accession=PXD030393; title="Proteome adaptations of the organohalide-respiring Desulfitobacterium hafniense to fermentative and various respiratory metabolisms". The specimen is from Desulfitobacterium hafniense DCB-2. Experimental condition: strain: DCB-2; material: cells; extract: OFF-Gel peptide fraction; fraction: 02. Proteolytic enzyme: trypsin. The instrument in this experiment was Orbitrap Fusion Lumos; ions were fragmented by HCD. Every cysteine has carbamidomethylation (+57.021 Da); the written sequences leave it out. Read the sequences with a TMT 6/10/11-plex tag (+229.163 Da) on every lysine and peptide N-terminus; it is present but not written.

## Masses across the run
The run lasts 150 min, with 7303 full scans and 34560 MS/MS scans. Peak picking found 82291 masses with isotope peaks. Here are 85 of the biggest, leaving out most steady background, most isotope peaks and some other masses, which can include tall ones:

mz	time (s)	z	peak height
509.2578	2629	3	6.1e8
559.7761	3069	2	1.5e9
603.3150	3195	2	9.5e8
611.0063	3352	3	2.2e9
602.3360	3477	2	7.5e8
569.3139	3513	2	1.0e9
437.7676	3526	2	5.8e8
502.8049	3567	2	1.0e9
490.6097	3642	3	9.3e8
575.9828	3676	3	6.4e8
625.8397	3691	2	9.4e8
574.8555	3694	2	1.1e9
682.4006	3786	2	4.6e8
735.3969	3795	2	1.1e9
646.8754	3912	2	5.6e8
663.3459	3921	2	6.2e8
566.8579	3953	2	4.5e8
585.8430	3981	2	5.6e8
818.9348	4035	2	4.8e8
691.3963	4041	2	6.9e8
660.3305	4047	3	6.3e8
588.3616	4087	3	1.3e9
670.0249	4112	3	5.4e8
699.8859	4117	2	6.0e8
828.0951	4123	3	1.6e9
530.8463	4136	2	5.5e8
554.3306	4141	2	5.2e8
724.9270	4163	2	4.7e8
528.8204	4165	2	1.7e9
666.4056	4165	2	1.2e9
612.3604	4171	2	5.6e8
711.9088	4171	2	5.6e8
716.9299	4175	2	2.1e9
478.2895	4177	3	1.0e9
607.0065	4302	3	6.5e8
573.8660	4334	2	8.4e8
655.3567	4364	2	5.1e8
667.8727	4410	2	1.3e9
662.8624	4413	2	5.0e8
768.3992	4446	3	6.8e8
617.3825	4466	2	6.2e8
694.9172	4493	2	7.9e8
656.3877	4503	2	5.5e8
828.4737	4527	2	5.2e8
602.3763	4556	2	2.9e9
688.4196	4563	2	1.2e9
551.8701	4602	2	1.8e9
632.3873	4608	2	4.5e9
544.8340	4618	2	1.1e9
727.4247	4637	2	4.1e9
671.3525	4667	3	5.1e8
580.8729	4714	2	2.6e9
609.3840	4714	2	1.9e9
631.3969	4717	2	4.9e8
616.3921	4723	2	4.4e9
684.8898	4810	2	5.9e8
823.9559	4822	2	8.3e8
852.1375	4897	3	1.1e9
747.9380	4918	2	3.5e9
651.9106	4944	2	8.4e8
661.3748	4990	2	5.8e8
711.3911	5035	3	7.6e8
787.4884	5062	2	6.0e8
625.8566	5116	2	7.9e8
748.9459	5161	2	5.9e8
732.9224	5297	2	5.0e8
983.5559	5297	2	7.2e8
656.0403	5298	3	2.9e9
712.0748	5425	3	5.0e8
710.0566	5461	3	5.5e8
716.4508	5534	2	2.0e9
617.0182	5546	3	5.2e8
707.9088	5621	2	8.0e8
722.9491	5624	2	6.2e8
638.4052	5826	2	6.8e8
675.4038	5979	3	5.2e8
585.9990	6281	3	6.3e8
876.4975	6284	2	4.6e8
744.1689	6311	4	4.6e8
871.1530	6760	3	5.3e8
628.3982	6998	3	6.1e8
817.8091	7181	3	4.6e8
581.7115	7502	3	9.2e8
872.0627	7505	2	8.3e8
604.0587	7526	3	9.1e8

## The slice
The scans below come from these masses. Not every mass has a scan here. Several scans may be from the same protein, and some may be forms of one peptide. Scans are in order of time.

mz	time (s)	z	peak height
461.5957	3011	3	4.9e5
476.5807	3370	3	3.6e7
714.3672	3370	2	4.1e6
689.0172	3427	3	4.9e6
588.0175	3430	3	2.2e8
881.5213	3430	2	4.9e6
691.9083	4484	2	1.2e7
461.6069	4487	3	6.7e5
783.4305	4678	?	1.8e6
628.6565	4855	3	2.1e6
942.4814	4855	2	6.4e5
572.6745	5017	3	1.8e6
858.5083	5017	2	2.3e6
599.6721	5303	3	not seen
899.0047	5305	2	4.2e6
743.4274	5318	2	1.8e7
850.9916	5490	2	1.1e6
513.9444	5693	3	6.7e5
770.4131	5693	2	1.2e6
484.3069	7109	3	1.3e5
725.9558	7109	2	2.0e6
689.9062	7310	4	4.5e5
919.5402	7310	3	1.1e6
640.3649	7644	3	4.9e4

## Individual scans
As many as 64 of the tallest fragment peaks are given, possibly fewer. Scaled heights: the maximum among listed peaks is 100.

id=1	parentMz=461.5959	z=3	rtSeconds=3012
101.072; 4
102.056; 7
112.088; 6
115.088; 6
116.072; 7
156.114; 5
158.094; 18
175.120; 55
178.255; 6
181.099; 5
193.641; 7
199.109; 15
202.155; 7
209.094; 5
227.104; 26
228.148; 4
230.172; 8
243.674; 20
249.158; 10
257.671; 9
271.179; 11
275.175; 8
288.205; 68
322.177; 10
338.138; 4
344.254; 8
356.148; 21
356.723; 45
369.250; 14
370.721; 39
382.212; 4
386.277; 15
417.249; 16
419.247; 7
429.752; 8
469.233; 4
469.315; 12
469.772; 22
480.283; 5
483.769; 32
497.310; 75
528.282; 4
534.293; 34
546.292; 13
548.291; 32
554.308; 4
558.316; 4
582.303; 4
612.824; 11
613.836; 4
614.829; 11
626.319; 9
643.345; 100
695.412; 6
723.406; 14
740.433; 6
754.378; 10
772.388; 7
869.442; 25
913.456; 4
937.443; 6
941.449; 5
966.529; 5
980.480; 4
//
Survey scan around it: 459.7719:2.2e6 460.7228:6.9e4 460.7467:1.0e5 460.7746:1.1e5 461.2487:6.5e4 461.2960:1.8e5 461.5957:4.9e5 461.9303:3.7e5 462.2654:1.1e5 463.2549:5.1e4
Peptide call: RQPEPEELR
How sure: confident, 99%
Matched peaks: 643.345 is y5+ | 497.310 is b2-NH3+ | 288.205 is y2+ | 175.120 is y1+ | 370.721 is b4++ | 483.769 is b6++ | 548.291 is b7++ | 227.104 is PE internal | 869.442 is y7+ | 356.148 is EPE internal | 158.094 is y1-NH3+ | 417.249 is y3+ | 199.109 is PE-CO internal | 386.277 is b1+ | 723.406 is b4-NH3+ | 546.292 is y4+ | 271.179 is y2-NH3+ | 249.158 is b2-NH3++ | 754.378 is y6-H2O+ | 322.177 is y5++ | 257.671 is b2++ | 626.319 is y5-NH3+ | 230.172 is cleaved tag | 419.247 is b5++ | 193.641 is b1++ | 102.056 is imm. E | 772.388 is y6+ | 112.088 is imm. R-NH3 | 740.433 is b4+ | 966.529 is b6+ | 209.094 is PE-H2O internal | 101.072 is imm. Q | 528.282 is y4-H2O+ | 469.233 is PEEL internal | 338.138 is EPE-H2O internal | 980.480 is y8-NH3+

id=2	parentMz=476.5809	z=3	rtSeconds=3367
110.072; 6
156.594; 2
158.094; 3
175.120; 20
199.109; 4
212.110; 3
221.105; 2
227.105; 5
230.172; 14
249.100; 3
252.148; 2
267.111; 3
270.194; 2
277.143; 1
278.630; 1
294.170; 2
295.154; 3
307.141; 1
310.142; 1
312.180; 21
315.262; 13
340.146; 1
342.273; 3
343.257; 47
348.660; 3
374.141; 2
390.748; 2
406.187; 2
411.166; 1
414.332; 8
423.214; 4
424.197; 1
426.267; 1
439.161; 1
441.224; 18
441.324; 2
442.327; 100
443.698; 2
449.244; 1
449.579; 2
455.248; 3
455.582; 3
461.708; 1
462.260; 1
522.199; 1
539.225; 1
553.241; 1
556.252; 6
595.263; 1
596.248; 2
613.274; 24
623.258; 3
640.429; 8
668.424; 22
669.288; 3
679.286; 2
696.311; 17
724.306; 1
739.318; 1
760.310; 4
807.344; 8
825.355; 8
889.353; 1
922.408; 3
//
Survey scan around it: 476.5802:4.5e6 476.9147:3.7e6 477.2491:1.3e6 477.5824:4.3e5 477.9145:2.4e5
Peptide call: IVPEM(+15.99)GDEHR
How sure: confident, 99%
Matched peaks: 442.327 is b2+ | 343.257 is b1+ | 613.274 is y5+ | 668.424 is b4+ | 312.180 is y2+ | 175.120 is y1+ | 441.224 is y3+ | 696.311 is y6-CH4SO+ | 230.172 is cleaved tag | 315.262 is a1+ | 825.355 is y7-CH4SO+ | 640.429 is a4+ | 414.332 is a2+ | 110.072 is imm. H | 556.252 is y4+ | 227.105 is PE internal | 199.109 is PE-CO internal | 423.214 is y3-H2O+ | 760.310 is y6+ | 455.582 is precursor-CH4SO+++ M+1 | 922.408 is y8-CH4SO+ | 295.154 is y2-NH3+ | 249.100 is EH-H2O internal | 212.110 is y3-H2O++ | 267.111 is EH internal | 455.248 is precursor-CH4SO+++ | 158.094 is y1-NH3+ | 374.141 is PEM(+15.99) internal | 294.170 is y2-H2O+ | 156.594 is y2++ | 596.248 is y5-NH3+ | 889.353 is y7+ | 307.141 is y5++ | 539.225 is y4-NH3+ | 595.263 is y5-H2O+ | 424.197 is y3-NH3+ | 439.161 is GDEH internal | 278.630 is y4++

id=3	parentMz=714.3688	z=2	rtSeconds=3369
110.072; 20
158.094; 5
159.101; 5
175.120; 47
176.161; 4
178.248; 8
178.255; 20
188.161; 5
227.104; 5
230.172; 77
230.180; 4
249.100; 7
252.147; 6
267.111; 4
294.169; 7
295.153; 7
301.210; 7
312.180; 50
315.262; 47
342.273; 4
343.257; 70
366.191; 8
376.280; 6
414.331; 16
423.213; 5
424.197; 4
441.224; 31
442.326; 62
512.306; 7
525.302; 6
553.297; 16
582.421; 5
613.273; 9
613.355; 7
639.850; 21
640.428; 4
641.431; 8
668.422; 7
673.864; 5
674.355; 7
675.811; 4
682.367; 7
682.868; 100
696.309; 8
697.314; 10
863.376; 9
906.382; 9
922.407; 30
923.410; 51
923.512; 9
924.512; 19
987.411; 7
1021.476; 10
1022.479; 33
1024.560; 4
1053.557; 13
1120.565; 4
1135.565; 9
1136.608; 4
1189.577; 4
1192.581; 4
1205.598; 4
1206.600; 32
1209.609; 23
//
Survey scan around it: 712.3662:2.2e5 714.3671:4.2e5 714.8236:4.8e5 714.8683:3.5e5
The same neutral mass as scan 2, in a different charge state and at about the same time. Recurring here: scan 2's b1+, b2+, b4+, y1+, y2+, y3+ and y5+.
Peptide call: IVPEM(+15.99)GDEHR
How sure: confident, 99%
Matched peaks: 230.172 is cleaved tag | 343.257 is b1+ | 442.326 is b2+ | 312.180 is y2+ | 175.120 is y1+ | 315.262 is a1+ | 441.224 is y3+ | 922.407 is y8-CH4SO+ | 110.072 is imm. H | 414.331 is a2+ | 1021.476 is y9-CH4SO+ | 613.273 is y5+ | 923.512 is b7-CH4SO+ | 696.309 is y6-CH4SO+ | 295.153 is y2-NH3+ | 668.422 is b4+ | 294.169 is y2-H2O+ | 682.367 is precursor-CH4SO++ | 423.213 is y3-H2O+ | 158.094 is y1-NH3+ | 640.428 is a4+ | 424.197 is y3-NH3+

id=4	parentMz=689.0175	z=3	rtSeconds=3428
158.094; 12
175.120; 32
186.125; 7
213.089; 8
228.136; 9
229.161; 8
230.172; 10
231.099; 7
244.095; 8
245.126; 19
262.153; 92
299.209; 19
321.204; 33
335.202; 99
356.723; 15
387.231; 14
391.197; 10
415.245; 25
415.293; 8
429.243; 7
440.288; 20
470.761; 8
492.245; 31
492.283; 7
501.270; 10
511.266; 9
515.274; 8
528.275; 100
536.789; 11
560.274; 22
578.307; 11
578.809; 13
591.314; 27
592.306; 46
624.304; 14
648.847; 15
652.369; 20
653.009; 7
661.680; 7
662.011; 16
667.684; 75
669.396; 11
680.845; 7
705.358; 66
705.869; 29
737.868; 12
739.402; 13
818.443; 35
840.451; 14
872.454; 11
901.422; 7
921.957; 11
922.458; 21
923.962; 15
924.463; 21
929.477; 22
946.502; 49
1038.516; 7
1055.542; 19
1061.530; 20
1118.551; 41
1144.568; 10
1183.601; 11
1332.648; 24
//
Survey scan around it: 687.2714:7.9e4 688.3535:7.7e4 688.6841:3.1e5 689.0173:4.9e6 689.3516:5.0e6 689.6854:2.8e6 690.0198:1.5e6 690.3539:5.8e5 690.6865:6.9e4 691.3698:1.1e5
Peptide call: ARPDSTM(+15.99)DQLNVTESR
How sure: confident, 99%
Matched peaks: 335.202 is b4++ | 262.153 is y2+ | 667.684 is precursor-CH4SO+++ | 705.358 is y6+ | 946.502 is y8+ | 818.443 is y7+ | 175.120 is y1+ | 492.245 is y4+ | 591.314 is y5+ | 1332.648 is y12-CH4SO+ | 929.477 is y8-NH3+ | 560.274 is b8++ | 652.369 is b4-NH3+ | 440.288 is b2-NH3+ | 1061.530 is y9+ | 245.126 is y2-NH3+ | 1055.542 is b8-CH4SO+ | 840.451 is b6-NH3+ | 624.304 is b9++ | 739.402 is b5-NH3+ | 737.868 is b11++ | 158.094 is y1-NH3+ | 1183.601 is b9-CH4SO+ | 669.396 is b4+ | 391.197 is y3+ | 230.172 is cleaved tag | 1144.568 is y10-CH4SO+ | 228.136 is LN internal | 244.095 is DQ internal | 229.161 is b2++ | 213.089 is PD internal | 680.845 is b10++ | 231.099 is TE internal | 429.243 is b6++

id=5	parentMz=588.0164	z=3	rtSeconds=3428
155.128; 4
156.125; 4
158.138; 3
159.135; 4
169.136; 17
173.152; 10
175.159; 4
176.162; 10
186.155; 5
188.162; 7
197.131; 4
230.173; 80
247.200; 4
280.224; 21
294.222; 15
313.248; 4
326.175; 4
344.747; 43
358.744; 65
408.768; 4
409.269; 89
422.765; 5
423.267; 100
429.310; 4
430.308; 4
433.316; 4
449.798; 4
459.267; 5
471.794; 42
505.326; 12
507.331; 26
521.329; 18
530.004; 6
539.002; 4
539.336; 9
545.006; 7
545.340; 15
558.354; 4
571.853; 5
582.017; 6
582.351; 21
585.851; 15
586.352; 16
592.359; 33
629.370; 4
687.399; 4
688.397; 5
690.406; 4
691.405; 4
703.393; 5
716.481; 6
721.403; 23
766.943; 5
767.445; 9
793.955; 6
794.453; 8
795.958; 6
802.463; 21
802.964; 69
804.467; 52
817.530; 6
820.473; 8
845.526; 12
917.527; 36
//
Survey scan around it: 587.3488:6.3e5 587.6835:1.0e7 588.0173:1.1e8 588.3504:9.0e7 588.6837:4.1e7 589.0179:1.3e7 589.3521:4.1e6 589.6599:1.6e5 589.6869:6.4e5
Peptide call: KEEPVESKE
How sure: confident, 99%
Matched peaks: 423.267 is b3++ | 230.173 is cleaved tag | 358.744 is b2++ | 471.794 is b4++ | 917.527 is y6+ | 592.359 is y3+ | 721.403 is y4+ | 802.463 is y5-H2O+ | 521.329 is b5++ | 169.136 is PV-CO internal | 586.352 is b6++ M+1 | 294.222 is b1++ | 585.851 is b6++ | 845.526 is b3+ | 505.326 is y2+ | 820.473 is y5+ | 716.481 is b2+ | 582.017 is precursor-H2O+++ | 817.530 is a3+ | 703.393 is y4-H2O+ | 459.267 is y6++ | 326.175 is EPV internal | 197.131 is PV internal | 629.370 is b7++

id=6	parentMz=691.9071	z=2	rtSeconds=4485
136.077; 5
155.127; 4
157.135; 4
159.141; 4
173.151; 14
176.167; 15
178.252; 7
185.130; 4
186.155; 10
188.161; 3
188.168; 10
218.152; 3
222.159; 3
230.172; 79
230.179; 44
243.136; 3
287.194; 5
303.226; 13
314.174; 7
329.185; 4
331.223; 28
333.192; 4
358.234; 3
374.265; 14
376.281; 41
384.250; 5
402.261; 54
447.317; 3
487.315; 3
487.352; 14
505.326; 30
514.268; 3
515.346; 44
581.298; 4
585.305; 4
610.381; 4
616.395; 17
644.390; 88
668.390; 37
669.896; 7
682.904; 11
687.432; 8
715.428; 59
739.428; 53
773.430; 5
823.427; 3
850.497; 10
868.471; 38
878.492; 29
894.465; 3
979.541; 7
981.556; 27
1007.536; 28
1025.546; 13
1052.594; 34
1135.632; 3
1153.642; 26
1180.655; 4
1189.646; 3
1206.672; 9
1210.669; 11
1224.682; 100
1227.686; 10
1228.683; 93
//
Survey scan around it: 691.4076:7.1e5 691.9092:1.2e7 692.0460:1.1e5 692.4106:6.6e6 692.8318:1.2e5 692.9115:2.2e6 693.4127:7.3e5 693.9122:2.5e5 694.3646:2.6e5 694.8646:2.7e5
Peptide call: TALEAYEK
How sure: confident, 99%
Matched peaks: 644.390 is b4+ | 230.172 is cleaved tag | 715.428 is b5+ | 402.261 is b2+ | 739.428 is y4+ | 515.346 is b3+ | 376.281 is y1+ | 868.471 is y5+ | 668.390 is y3+ | 1052.594 is y7+ | 505.326 is y2+ | 878.492 is b6+ | 331.223 is b1+ | 1007.536 is b7+ | 981.556 is y6+ | 616.395 is a4+ | 374.265 is a2+ | 487.352 is a3+ | 303.226 is a1+ | 682.904 is precursor-H2O++ | 850.497 is a6+ | 687.432 is a5+ | 314.174 is ALE internal | 979.541 is a7+ | 136.077 is imm. Y | 384.250 is b2-H2O+ | 185.130 is AL internal | 157.135 is AL-CO internal | 487.315 is y2-H2O+ | 243.136 is LE internal

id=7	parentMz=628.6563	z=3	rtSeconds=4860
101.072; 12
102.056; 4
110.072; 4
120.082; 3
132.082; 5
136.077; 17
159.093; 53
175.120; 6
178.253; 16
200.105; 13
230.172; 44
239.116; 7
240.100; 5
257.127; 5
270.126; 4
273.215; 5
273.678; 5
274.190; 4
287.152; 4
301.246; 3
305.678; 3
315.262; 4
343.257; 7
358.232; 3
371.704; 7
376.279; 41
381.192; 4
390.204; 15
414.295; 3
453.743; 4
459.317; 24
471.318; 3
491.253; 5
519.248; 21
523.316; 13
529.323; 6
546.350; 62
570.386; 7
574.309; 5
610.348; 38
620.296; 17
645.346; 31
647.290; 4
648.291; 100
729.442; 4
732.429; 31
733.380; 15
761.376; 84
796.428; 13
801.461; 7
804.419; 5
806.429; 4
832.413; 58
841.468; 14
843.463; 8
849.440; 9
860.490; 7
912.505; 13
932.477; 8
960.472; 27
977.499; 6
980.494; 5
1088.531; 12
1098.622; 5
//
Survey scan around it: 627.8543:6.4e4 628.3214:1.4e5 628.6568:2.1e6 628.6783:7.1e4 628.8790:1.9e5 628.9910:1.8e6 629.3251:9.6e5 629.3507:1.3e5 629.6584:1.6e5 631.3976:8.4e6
Peptide call: CEELAQQWSM(+15.99)K
How sure: confident, 99%
Matched peaks: 648.291 is b3+ | 761.376 is b4+ | 546.350 is y3-CH4SO+ | 832.413 is b5+ | 159.093 is imm. W | 230.172 is cleaved tag | 376.279 is y1+ | 610.348 is y3+ | 732.429 is y4-CH4SO+ | 960.472 is b6+ | 459.317 is y2-CH4SO+ | 519.248 is b2+ | 620.296 is a3+ | 733.380 is a4+ | 390.204 is b1+ | 796.428 is y4+ | 200.105 is AQ internal | 523.316 is y2+ | 1088.531 is b7+ | 101.072 is imm. Q | 932.477 is a6+ | 860.490 is y5-CH4SO+ | 257.127 is QQ internal | 804.419 is a5+ | 273.678 is y3-CH4SO++ | 491.253 is a2+ | 453.743 is y5-H2O++ | 102.056 is imm. E | 305.678 is y3++

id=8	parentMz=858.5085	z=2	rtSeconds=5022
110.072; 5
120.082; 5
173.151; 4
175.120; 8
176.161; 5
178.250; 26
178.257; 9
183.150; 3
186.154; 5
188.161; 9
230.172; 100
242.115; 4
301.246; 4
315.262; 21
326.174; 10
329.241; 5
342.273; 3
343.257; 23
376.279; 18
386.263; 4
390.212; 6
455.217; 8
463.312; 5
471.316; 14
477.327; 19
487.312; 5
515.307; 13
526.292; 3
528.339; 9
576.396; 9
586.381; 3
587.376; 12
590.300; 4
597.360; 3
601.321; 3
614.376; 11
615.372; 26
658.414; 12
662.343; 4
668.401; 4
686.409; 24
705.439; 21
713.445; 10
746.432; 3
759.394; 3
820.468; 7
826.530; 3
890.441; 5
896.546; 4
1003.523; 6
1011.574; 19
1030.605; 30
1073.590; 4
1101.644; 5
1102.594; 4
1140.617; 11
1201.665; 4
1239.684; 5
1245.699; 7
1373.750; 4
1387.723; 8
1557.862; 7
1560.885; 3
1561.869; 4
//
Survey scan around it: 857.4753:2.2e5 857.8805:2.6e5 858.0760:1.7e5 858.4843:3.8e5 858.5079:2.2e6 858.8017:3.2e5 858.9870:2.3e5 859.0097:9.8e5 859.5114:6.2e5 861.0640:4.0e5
Peptide call: IQGSAPLDEVTK
How sure: confident, 99%
Matched peaks: 230.172 is cleaved tag | 1030.605 is y7+ | 615.372 is b4+ | 686.409 is b5+ | 343.257 is b1+ | 705.439 is y4+ | 315.262 is a1+ | 477.327 is y2+ | 1011.574 is b8+ | 376.279 is y1+ | 471.316 is b2+ | 658.414 is a5+ | 587.376 is a4+ | 1140.617 is b9+ | 326.174 is PLD internal | 576.396 is y3+ | 528.339 is b3+ | 455.217 is PLDE internal | 1245.699 is y10+ | 820.468 is y5+ | 1239.684 is b10+ | 1101.644 is y8+ | 668.401 is b5-H2O+ | 1373.750 is y11+ | 896.546 is b7+ | 597.360 is b4-H2O+
Apparently also in the isolation window: VGEVVIGATAAEGGTR, 2+, precursor 858.49. Ions: 175.120 is y1+ | 386.263 is b2+ | 390.212 is y4+ | 515.307 is b3+ | 614.376 is b4+ | 713.445 is b5+ | 826.530 is b6+ | 890.441 is y10+ | 1003.523 is y11+ | 1102.594 is y12+ | 1201.665 is y13+ | 1387.723 is y15+

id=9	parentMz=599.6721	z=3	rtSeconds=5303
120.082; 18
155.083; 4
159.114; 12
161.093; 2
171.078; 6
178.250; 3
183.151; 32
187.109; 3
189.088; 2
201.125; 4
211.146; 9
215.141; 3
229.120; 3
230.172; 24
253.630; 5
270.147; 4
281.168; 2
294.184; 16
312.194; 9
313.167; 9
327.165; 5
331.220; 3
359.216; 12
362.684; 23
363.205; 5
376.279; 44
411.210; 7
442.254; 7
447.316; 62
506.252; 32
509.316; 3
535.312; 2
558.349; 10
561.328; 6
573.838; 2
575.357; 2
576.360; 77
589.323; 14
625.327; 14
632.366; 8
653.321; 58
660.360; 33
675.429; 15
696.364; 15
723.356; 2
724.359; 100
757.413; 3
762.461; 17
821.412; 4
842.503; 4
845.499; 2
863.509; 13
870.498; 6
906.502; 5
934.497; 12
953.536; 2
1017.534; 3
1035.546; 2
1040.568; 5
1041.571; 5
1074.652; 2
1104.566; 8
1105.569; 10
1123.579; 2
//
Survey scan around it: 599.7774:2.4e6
Peptide call: EM(+15.99)FAPITSVEAK
How sure: confident, 99%
Matched peaks: 724.359 is b4+ | 576.360 is y3+ | 447.316 is y2+ | 653.321 is b3+ | 376.279 is y1+ | 660.360 is b4-CH4SO+ | 506.252 is b2+ | 183.151 is PI-CO internal | 230.172 is cleaved tag | 120.082 is imm. F | 762.461 is y5+ | 294.184 is PIT-H2O internal | 696.364 is a4+ | 675.429 is y4+ | 589.323 is b3-CH4SO+ | 625.327 is a3+ | 863.509 is y6+ | 159.114 is SV-CO internal | 934.497 is b6+ | 359.216 is b1+ | 558.349 is y3-H2O+ | 1105.569 is b8-H2O+ M+1 | 211.146 is PI internal | 312.194 is PIT internal | 1104.566 is b8-H2O+ | 442.254 is b2-CH4SO+ | 870.498 is b6-CH4SO+ | 171.078 is TS-H2O internal | 906.502 is a6+ | 201.125 is VE-CO internal | 821.412 is b5+ | 757.413 is b5-CH4SO+ | 187.109 is SV internal | 229.120 is VE internal | 215.141 is IT internal | 1017.534 is b7-H2O+ | 331.220 is a1+ | 189.088 is TS internal | 161.093 is TS-CO internal | 1035.546 is b7+ | 845.499 is y6-H2O+

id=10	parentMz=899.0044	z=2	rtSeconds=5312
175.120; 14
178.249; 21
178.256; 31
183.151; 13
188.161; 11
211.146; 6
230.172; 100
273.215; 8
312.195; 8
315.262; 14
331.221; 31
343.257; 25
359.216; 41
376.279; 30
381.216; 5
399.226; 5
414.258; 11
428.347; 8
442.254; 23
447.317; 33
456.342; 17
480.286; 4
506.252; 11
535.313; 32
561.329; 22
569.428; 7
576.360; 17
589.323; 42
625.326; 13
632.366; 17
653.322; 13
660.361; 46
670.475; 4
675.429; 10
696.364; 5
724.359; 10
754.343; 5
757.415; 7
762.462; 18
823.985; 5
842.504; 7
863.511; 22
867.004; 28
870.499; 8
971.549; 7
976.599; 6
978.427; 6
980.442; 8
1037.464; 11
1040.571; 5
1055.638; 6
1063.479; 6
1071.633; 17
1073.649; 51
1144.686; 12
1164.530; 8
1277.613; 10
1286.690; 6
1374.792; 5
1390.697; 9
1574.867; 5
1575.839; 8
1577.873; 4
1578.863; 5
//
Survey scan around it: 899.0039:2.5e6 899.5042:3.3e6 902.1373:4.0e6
Same neutral mass as scan 9, in a different charge state and at about the same time. Shared peaks include scan 9's b3+, b4+, y1+, y2+, y3+, y4+, y5+ and y6+.
Peptide call: EM(+15.99)FAPITSVEAK
How sure: confident, 99%
Matched peaks: 230.172 is cleaved tag | 1073.649 is y8+ | 660.361 is b4-CH4SO+ | 589.323 is b3-CH4SO+ | 359.216 is b1+ | 447.317 is y2+ | 331.221 is a1+ | 376.279 is y1+ | 867.004 is precursor-CH4SO++ | 442.254 is b2-CH4SO+ | 863.511 is y6+ | 762.462 is y5+ | 576.360 is y3+ | 653.322 is b3+ | 625.326 is a3+ | 1144.686 is y9+ | 506.252 is b2+ | 724.359 is b4+ | 675.429 is y4+ | 312.195 is PIT internal | 870.499 is b6-CH4SO+ | 971.549 is b7-CH4SO+ | 757.415 is b5-CH4SO+ | 976.599 is y7+ | 1055.638 is y8-H2O+ | 1286.690 is b10-CH4SO+ | 1374.792 is y11-CH4SO+ | 399.226 is PITS internal | 696.364 is a4+ | 480.286 is y7-NH3++

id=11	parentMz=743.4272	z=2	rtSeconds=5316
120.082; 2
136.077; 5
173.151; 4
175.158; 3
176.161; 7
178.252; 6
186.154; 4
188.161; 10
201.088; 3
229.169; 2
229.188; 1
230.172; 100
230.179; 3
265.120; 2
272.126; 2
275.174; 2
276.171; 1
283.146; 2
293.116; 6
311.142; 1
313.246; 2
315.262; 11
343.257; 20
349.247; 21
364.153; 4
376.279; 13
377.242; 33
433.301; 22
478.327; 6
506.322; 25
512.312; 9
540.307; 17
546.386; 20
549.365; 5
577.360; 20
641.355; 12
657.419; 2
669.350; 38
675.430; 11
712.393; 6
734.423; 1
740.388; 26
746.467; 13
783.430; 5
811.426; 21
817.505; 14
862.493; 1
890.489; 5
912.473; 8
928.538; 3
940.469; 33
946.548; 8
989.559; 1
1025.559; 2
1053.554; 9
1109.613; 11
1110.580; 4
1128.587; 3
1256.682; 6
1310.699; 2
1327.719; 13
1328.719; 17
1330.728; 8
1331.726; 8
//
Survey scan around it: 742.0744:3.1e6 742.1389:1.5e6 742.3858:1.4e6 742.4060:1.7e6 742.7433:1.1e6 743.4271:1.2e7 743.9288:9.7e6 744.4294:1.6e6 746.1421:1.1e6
Peptide call: FYEAAELGK
How sure: confident, 99%
Matched peaks: 230.172 is cleaved tag | 669.350 is b3+ | 377.242 is b1+ | 940.469 is b6+ | 740.388 is b4+ | 433.301 is y2+ | 349.247 is a1+ | 811.426 is b5+ | 546.386 is y3+ | 540.307 is b2+ | 817.505 is y6+ | 746.467 is y5+ | 376.279 is y1+ | 641.355 is a3+ | 1109.613 is y8+ | 675.430 is y4+ | 512.312 is a2+ | 1053.554 is b7+ | 946.548 is y7+ | 912.473 is a6+ | 293.116 is YE internal | 712.393 is a4+ | 136.077 is imm. Y | 783.430 is a5+ | 364.153 is YEA internal | 1110.580 is b8+ | 928.538 is y7-H2O+ | 201.088 is EA internal | 272.126 is EAA internal | 657.419 is y4-H2O+ | 1025.559 is a7+ | 120.082 is imm. F | 265.120 is YE-CO internal | 734.423 is precursor-H2O++

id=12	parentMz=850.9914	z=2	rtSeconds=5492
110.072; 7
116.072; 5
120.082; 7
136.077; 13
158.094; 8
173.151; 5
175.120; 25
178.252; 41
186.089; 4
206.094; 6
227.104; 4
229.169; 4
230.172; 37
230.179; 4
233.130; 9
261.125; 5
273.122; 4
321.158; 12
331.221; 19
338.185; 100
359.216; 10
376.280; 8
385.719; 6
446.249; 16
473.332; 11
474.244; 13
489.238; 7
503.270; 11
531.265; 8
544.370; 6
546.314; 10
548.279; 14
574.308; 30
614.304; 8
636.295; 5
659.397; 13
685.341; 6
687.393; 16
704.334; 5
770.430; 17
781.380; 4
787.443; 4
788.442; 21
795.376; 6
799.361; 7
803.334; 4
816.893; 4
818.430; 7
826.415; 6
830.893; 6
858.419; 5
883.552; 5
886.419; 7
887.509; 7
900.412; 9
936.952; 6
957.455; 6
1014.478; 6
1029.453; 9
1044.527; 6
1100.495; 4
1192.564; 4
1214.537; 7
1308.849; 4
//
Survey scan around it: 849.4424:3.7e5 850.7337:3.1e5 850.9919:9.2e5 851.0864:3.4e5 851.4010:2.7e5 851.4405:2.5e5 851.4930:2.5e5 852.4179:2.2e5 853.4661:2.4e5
Peptide call: EGSAPFPELAPK
How sure: confident, 98%
Matched peaks: 230.172 is cleaved tag | 574.308 is b4+ | 331.221 is a1+ | 503.270 is b3+ | 473.332 is y2+ | 359.216 is b1+ | 546.314 is a4+ | 376.280 is y1+ | 120.082 is imm. F | 818.430 is b6+ | 544.370 is y3+ | 1044.527 is b8+ | 883.552 is y6+

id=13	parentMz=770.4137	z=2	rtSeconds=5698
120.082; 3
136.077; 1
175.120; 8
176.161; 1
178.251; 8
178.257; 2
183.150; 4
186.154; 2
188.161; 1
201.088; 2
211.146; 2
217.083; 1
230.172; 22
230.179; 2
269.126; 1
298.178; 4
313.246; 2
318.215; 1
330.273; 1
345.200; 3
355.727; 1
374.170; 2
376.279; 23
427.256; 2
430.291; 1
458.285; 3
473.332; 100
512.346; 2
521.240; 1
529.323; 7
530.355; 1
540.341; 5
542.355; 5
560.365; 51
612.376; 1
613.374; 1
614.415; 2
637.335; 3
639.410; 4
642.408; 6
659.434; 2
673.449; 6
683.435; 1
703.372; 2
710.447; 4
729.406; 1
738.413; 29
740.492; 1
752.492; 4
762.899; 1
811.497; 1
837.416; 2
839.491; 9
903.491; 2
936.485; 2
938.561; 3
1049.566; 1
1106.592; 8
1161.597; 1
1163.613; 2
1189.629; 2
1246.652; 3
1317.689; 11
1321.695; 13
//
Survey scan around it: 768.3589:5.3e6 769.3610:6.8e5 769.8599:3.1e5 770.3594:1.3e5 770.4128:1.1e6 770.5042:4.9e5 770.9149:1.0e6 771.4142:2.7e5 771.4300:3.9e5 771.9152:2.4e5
Peptide call: GM(+15.99)GLVAEVFSER
How sure: probable, 90%
Matched peaks: 738.413 is precursor-CH4SO++ | 230.172 is cleaved tag | 839.491 is b7-CH4SO+ | 1106.592 is y10+ | 175.120 is y1+ | 540.341 is b4-CH4SO+ | 639.410 is b5-CH4SO+ | 710.447 is b6-CH4SO+ | 637.335 is y5+ | 120.082 is imm. F | 938.561 is b8-CH4SO+ | 936.485 is y8+ | 837.416 is y7+ | 427.256 is b3-CH4SO+ | 374.170 is y3-NH3+ | 903.491 is b7+ | 1189.629 is y11-CH4SO+ | 521.240 is y4-NH3+ | 1049.566 is y9+

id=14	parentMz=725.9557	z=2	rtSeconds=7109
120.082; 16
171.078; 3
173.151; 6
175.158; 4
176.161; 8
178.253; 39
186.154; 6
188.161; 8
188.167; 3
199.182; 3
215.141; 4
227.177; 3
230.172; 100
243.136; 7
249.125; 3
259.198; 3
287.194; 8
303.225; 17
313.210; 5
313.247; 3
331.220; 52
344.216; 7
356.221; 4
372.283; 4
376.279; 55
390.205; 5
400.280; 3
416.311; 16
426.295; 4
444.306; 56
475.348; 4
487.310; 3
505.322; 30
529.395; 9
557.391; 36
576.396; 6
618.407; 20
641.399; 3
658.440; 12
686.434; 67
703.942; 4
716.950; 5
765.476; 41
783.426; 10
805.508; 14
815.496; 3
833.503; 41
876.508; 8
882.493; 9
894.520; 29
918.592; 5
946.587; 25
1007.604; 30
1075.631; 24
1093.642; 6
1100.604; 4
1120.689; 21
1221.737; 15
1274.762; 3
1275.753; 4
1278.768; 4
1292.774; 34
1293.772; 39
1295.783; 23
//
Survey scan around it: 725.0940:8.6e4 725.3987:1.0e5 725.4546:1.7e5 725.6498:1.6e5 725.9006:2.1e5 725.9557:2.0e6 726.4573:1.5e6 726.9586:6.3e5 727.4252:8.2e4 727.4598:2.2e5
Peptide call: TLLEFLEK
How sure: confident, 99%
Matched peaks: 230.172 is cleaved tag | 686.434 is b4+ | 444.306 is b2+ | 376.279 is y1+ | 331.220 is b1+ | 765.476 is y4+ | 833.503 is b5+ | 557.391 is b3+ | 1007.604 is y6+ | 505.322 is y2+ | 894.520 is y5+ | 946.587 is b6+ | 1075.631 is b7+ | 1120.689 is y7+ | 618.407 is y3+ | 303.225 is a1+ | 120.082 is imm. F | 416.311 is a2+ | 805.508 is a5+ | 658.440 is a4+ | 529.395 is a3+ | 876.508 is y5-H2O+ | 243.136 is LE internal | 918.592 is a6+ | 716.950 is precursor-H2O++ | 390.205 is LEF internal | 426.295 is b2-H2O+ | 215.141 is LE-CO internal | 356.221 is LLE internal | 815.496 is b5-H2O+ | 227.177 is LL internal | 199.182 is LL-CO internal | 487.310 is y2-H2O+

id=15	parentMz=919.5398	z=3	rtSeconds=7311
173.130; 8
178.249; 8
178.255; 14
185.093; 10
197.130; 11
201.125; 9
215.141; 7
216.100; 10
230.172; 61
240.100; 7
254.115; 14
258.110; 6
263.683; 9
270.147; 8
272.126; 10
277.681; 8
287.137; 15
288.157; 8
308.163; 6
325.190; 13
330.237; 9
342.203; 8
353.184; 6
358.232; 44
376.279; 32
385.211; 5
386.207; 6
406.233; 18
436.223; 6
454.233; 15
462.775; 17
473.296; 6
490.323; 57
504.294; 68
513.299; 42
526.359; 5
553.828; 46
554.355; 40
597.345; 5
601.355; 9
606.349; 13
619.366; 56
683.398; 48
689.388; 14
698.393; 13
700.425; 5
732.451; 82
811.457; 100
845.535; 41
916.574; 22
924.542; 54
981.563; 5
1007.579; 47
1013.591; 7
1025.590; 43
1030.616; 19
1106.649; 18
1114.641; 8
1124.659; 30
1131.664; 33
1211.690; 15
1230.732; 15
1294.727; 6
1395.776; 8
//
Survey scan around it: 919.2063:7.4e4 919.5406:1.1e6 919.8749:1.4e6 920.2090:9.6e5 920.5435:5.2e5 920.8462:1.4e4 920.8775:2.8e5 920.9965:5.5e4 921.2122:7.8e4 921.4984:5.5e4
Peptide call: QPVEQITVSTTLVTNAILENK
How sure: confident, 99%
Matched peaks: 811.457 is b5+ | 732.451 is y4+ | 230.172 is cleaved tag | 490.323 is y2+ | 619.366 is y3+ | 924.542 is b6+ | 683.398 is b4+ | 1007.579 is b7-H2O+ | 358.232 is b1+ | 1025.590 is b7+ | 845.535 is y5+ | 554.355 is b3+ | 1131.664 is y8+ | 376.279 is y1+ | 1124.659 is b8+ | 916.574 is y6+ | 1030.616 is y7+ | 1106.649 is b8-H2O+ | 287.137 is TNA internal | 1230.732 is y9+ | 1211.690 is b9+ | 454.233 is PVEQ internal | 197.130 is PV internal | 216.100 is TN internal | 201.125 is TV internal | 601.355 is y3-H2O+ | 330.237 is a1+ | 173.130 is TV-CO internal | 288.157 is TVS internal | 1114.641 is y8-NH3+ | 1395.776 is b11-H2O+ | 270.147 is TVS-H2O internal | 1013.591 is y7-NH3+ | 240.100 is EQ-H2O internal | 215.141 is IT internal | 386.207 is VTNA internal | 1294.727 is b10-H2O+ | 258.110 is EQ internal | 473.296 is y2-NH3+ | 526.359 is a3+

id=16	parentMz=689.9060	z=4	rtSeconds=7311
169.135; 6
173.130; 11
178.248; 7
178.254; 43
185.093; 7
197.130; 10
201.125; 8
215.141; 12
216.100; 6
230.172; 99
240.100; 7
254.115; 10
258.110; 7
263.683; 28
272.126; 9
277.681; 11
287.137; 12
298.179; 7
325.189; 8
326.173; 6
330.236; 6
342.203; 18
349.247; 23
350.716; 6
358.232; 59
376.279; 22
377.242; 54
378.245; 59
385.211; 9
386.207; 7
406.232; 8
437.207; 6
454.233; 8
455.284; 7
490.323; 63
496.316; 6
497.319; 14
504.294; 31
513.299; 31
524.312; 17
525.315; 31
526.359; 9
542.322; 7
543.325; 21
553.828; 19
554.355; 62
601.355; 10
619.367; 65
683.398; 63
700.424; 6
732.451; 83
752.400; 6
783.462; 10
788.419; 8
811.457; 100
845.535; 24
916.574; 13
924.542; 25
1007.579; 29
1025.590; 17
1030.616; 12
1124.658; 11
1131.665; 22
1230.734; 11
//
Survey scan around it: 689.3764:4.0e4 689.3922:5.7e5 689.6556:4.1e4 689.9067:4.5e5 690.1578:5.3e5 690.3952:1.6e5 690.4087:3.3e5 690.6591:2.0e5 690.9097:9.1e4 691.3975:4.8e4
Same neutral mass as scan 15, in a different charge state and at about the same time. The peaks in common include that scan's y2+, y3+, y4+, y5+, y6+, y7+, y8+ and y9+.
Peptide call: QPVEQITVSTTLVTNAILENK
How sure: confident, 99%
Matched peaks: 811.457 is b5+ | 230.172 is cleaved tag | 732.451 is y4+ | 619.367 is y3+ | 683.398 is b4+ | 490.323 is y2+ | 554.355 is b3+ | 358.232 is b1+ | 1007.579 is b7-H2O+ | 924.542 is b6+ | 845.535 is y5+ | 1131.665 is y8+ | 376.279 is y1+ | 1025.590 is b7+ | 916.574 is y6+ | 1030.616 is y7+ | 287.137 is TNA internal | 215.141 is IT internal | 1124.658 is b8+ | 1230.734 is y9+ | 173.130 is TV-CO internal | 601.355 is y3-H2O+ | 197.130 is PV internal | 783.462 is a5+ | 526.359 is a3+ | 454.233 is PVEQ internal | 201.125 is TV internal | 258.110 is EQ internal | 455.284 is b2+ | 240.100 is EQ-H2O internal | 386.207 is VTNA internal | 330.236 is a1+ | 169.135 is PV-CO internal | 326.173 is PVE internal | 216.100 is TN internal

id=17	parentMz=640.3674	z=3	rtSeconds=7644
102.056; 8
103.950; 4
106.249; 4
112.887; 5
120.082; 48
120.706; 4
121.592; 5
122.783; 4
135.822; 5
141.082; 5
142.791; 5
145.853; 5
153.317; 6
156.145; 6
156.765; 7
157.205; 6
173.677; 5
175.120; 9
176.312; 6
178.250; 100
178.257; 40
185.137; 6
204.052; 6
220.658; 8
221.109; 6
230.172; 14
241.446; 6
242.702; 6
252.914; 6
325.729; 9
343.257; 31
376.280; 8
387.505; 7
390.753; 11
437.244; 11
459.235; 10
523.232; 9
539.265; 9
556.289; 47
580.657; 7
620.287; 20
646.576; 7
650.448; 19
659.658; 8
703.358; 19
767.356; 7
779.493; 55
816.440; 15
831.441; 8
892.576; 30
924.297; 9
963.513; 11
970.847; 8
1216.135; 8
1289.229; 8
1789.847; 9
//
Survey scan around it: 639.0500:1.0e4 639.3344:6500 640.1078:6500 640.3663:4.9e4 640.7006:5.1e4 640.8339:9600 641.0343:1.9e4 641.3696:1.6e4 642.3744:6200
Peptide call: LPPIELFLFPGSGM(+15.99)R
How sure: confident, 99%
Matched peaks: 779.493 is b5+ | 120.082 is imm. F | 556.289 is y6-CH4SO+ | 343.257 is b1+ | 892.576 is b6+ | 620.287 is y6+ | 703.358 is y7-CH4SO+ | 650.448 is b4+ | 816.440 is y8-CH4SO+ | 230.172 is cleaved tag | 963.513 is y9-CH4SO+ | 437.244 is PPIE internal | 459.235 is y5-CH4SO+ | 523.232 is y5+ | 175.120 is y1+ | 102.056 is imm. E | 767.356 is y7+

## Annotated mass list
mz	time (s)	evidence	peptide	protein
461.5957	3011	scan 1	RQPEPEELR	purH
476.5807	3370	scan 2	IVPEM(+15.99)GDEHR	Type I-B CRISPR-associated protein Cas8b/Csh1 (B8FSG5)
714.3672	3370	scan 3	IVPEM(+15.99)GDEHR	Type I-B CRISPR-associated protein Cas8b/Csh1 (B8FSG5)
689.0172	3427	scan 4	ARPDSTM(+15.99)DQLNVTESR	purF
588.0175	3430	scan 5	KEEPVESKE	tatA
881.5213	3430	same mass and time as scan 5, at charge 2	KEEPVESKE	tatA
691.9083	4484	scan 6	TALEAYEK	purH
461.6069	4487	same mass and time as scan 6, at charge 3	TALEAYEK	purH
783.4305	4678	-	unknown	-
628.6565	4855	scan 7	CEELAQQWSM(+15.99)K	Type I-B CRISPR-associated protein Cas8b/Csh1 (B8FSG5)
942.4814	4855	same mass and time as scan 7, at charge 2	CEELAQQWSM(+15.99)K	Type I-B CRISPR-associated protein Cas8b/Csh1 (B8FSG5)
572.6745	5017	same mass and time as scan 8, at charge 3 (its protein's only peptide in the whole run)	IQGSAPLDEVTK	Uncharacterized protein (B8FUY2) (rests on one peptide)
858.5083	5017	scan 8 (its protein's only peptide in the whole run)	IQGSAPLDEVTK	Uncharacterized protein (B8FUY2) (rests on one peptide)
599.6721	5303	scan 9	EM(+15.99)FAPITSVEAK	Type I-B CRISPR-associated protein Cas8b/Csh1 (B8FSG5)
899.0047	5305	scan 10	EM(+15.99)FAPITSVEAK	Type I-B CRISPR-associated protein Cas8b/Csh1 (B8FSG5)
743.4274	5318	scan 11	FYEAAELGK	Type I-B CRISPR-associated protein Cas8b/Csh1 (B8FSG5)
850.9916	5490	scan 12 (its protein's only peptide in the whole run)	EGSAPFPELAPK	Methylated-DNA--protein-cysteine methyltransferase (B8FS01) (rests on one peptide)
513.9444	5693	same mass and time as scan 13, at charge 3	GM(+15.99)GLVAEVFSER	purF
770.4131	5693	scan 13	GM(+15.99)GLVAEVFSER	purF
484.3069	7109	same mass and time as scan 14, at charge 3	TLLEFLEK	Type I-B CRISPR-associated protein Cas8b/Csh1 (B8FSG5)
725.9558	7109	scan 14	TLLEFLEK	Type I-B CRISPR-associated protein Cas8b/Csh1 (B8FSG5)
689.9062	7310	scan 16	QPVEQITVSTTLVTNAILENK	Hydantoinase/oxoprolinase (B8FWE8)
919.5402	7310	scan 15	QPVEQITVSTTLVTNAILENK	Hydantoinase/oxoprolinase (B8FWE8)
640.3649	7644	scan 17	LPPIELFLFPGSGM(+15.99)R	Hydantoinase/oxoprolinase (B8FWE8)

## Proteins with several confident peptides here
- Scans 1 and 6: 2 peptides of Bifunctional purine biosynthesis protein PurH (purH, B8FP05). These scans cover residues 291-298 and 399-407 of its 518 residues.
- Scans 2, 3, 7, 9, 10, 11 and 14: 5 peptides of Type I-B CRISPR-associated protein Cas8b/Csh1 (Dhaf_3939, B8FSG5). These scans cover residues 222-230, 309-320, 379-388, 608-618 and 630-637 of its 685 residues.
- Scans 4 and 13: 2 peptides of Amidophosphoribosyltransferase (purF, B8FP02). These scans cover residues 59-70 and 258-273 of its 472 residues.
- Scans 15, 16 and 17: 2 peptides of Hydantoinase/oxoprolinase (Dhaf_2734, B8FWE8). These scans cover residues 53-88 of its 559 residues.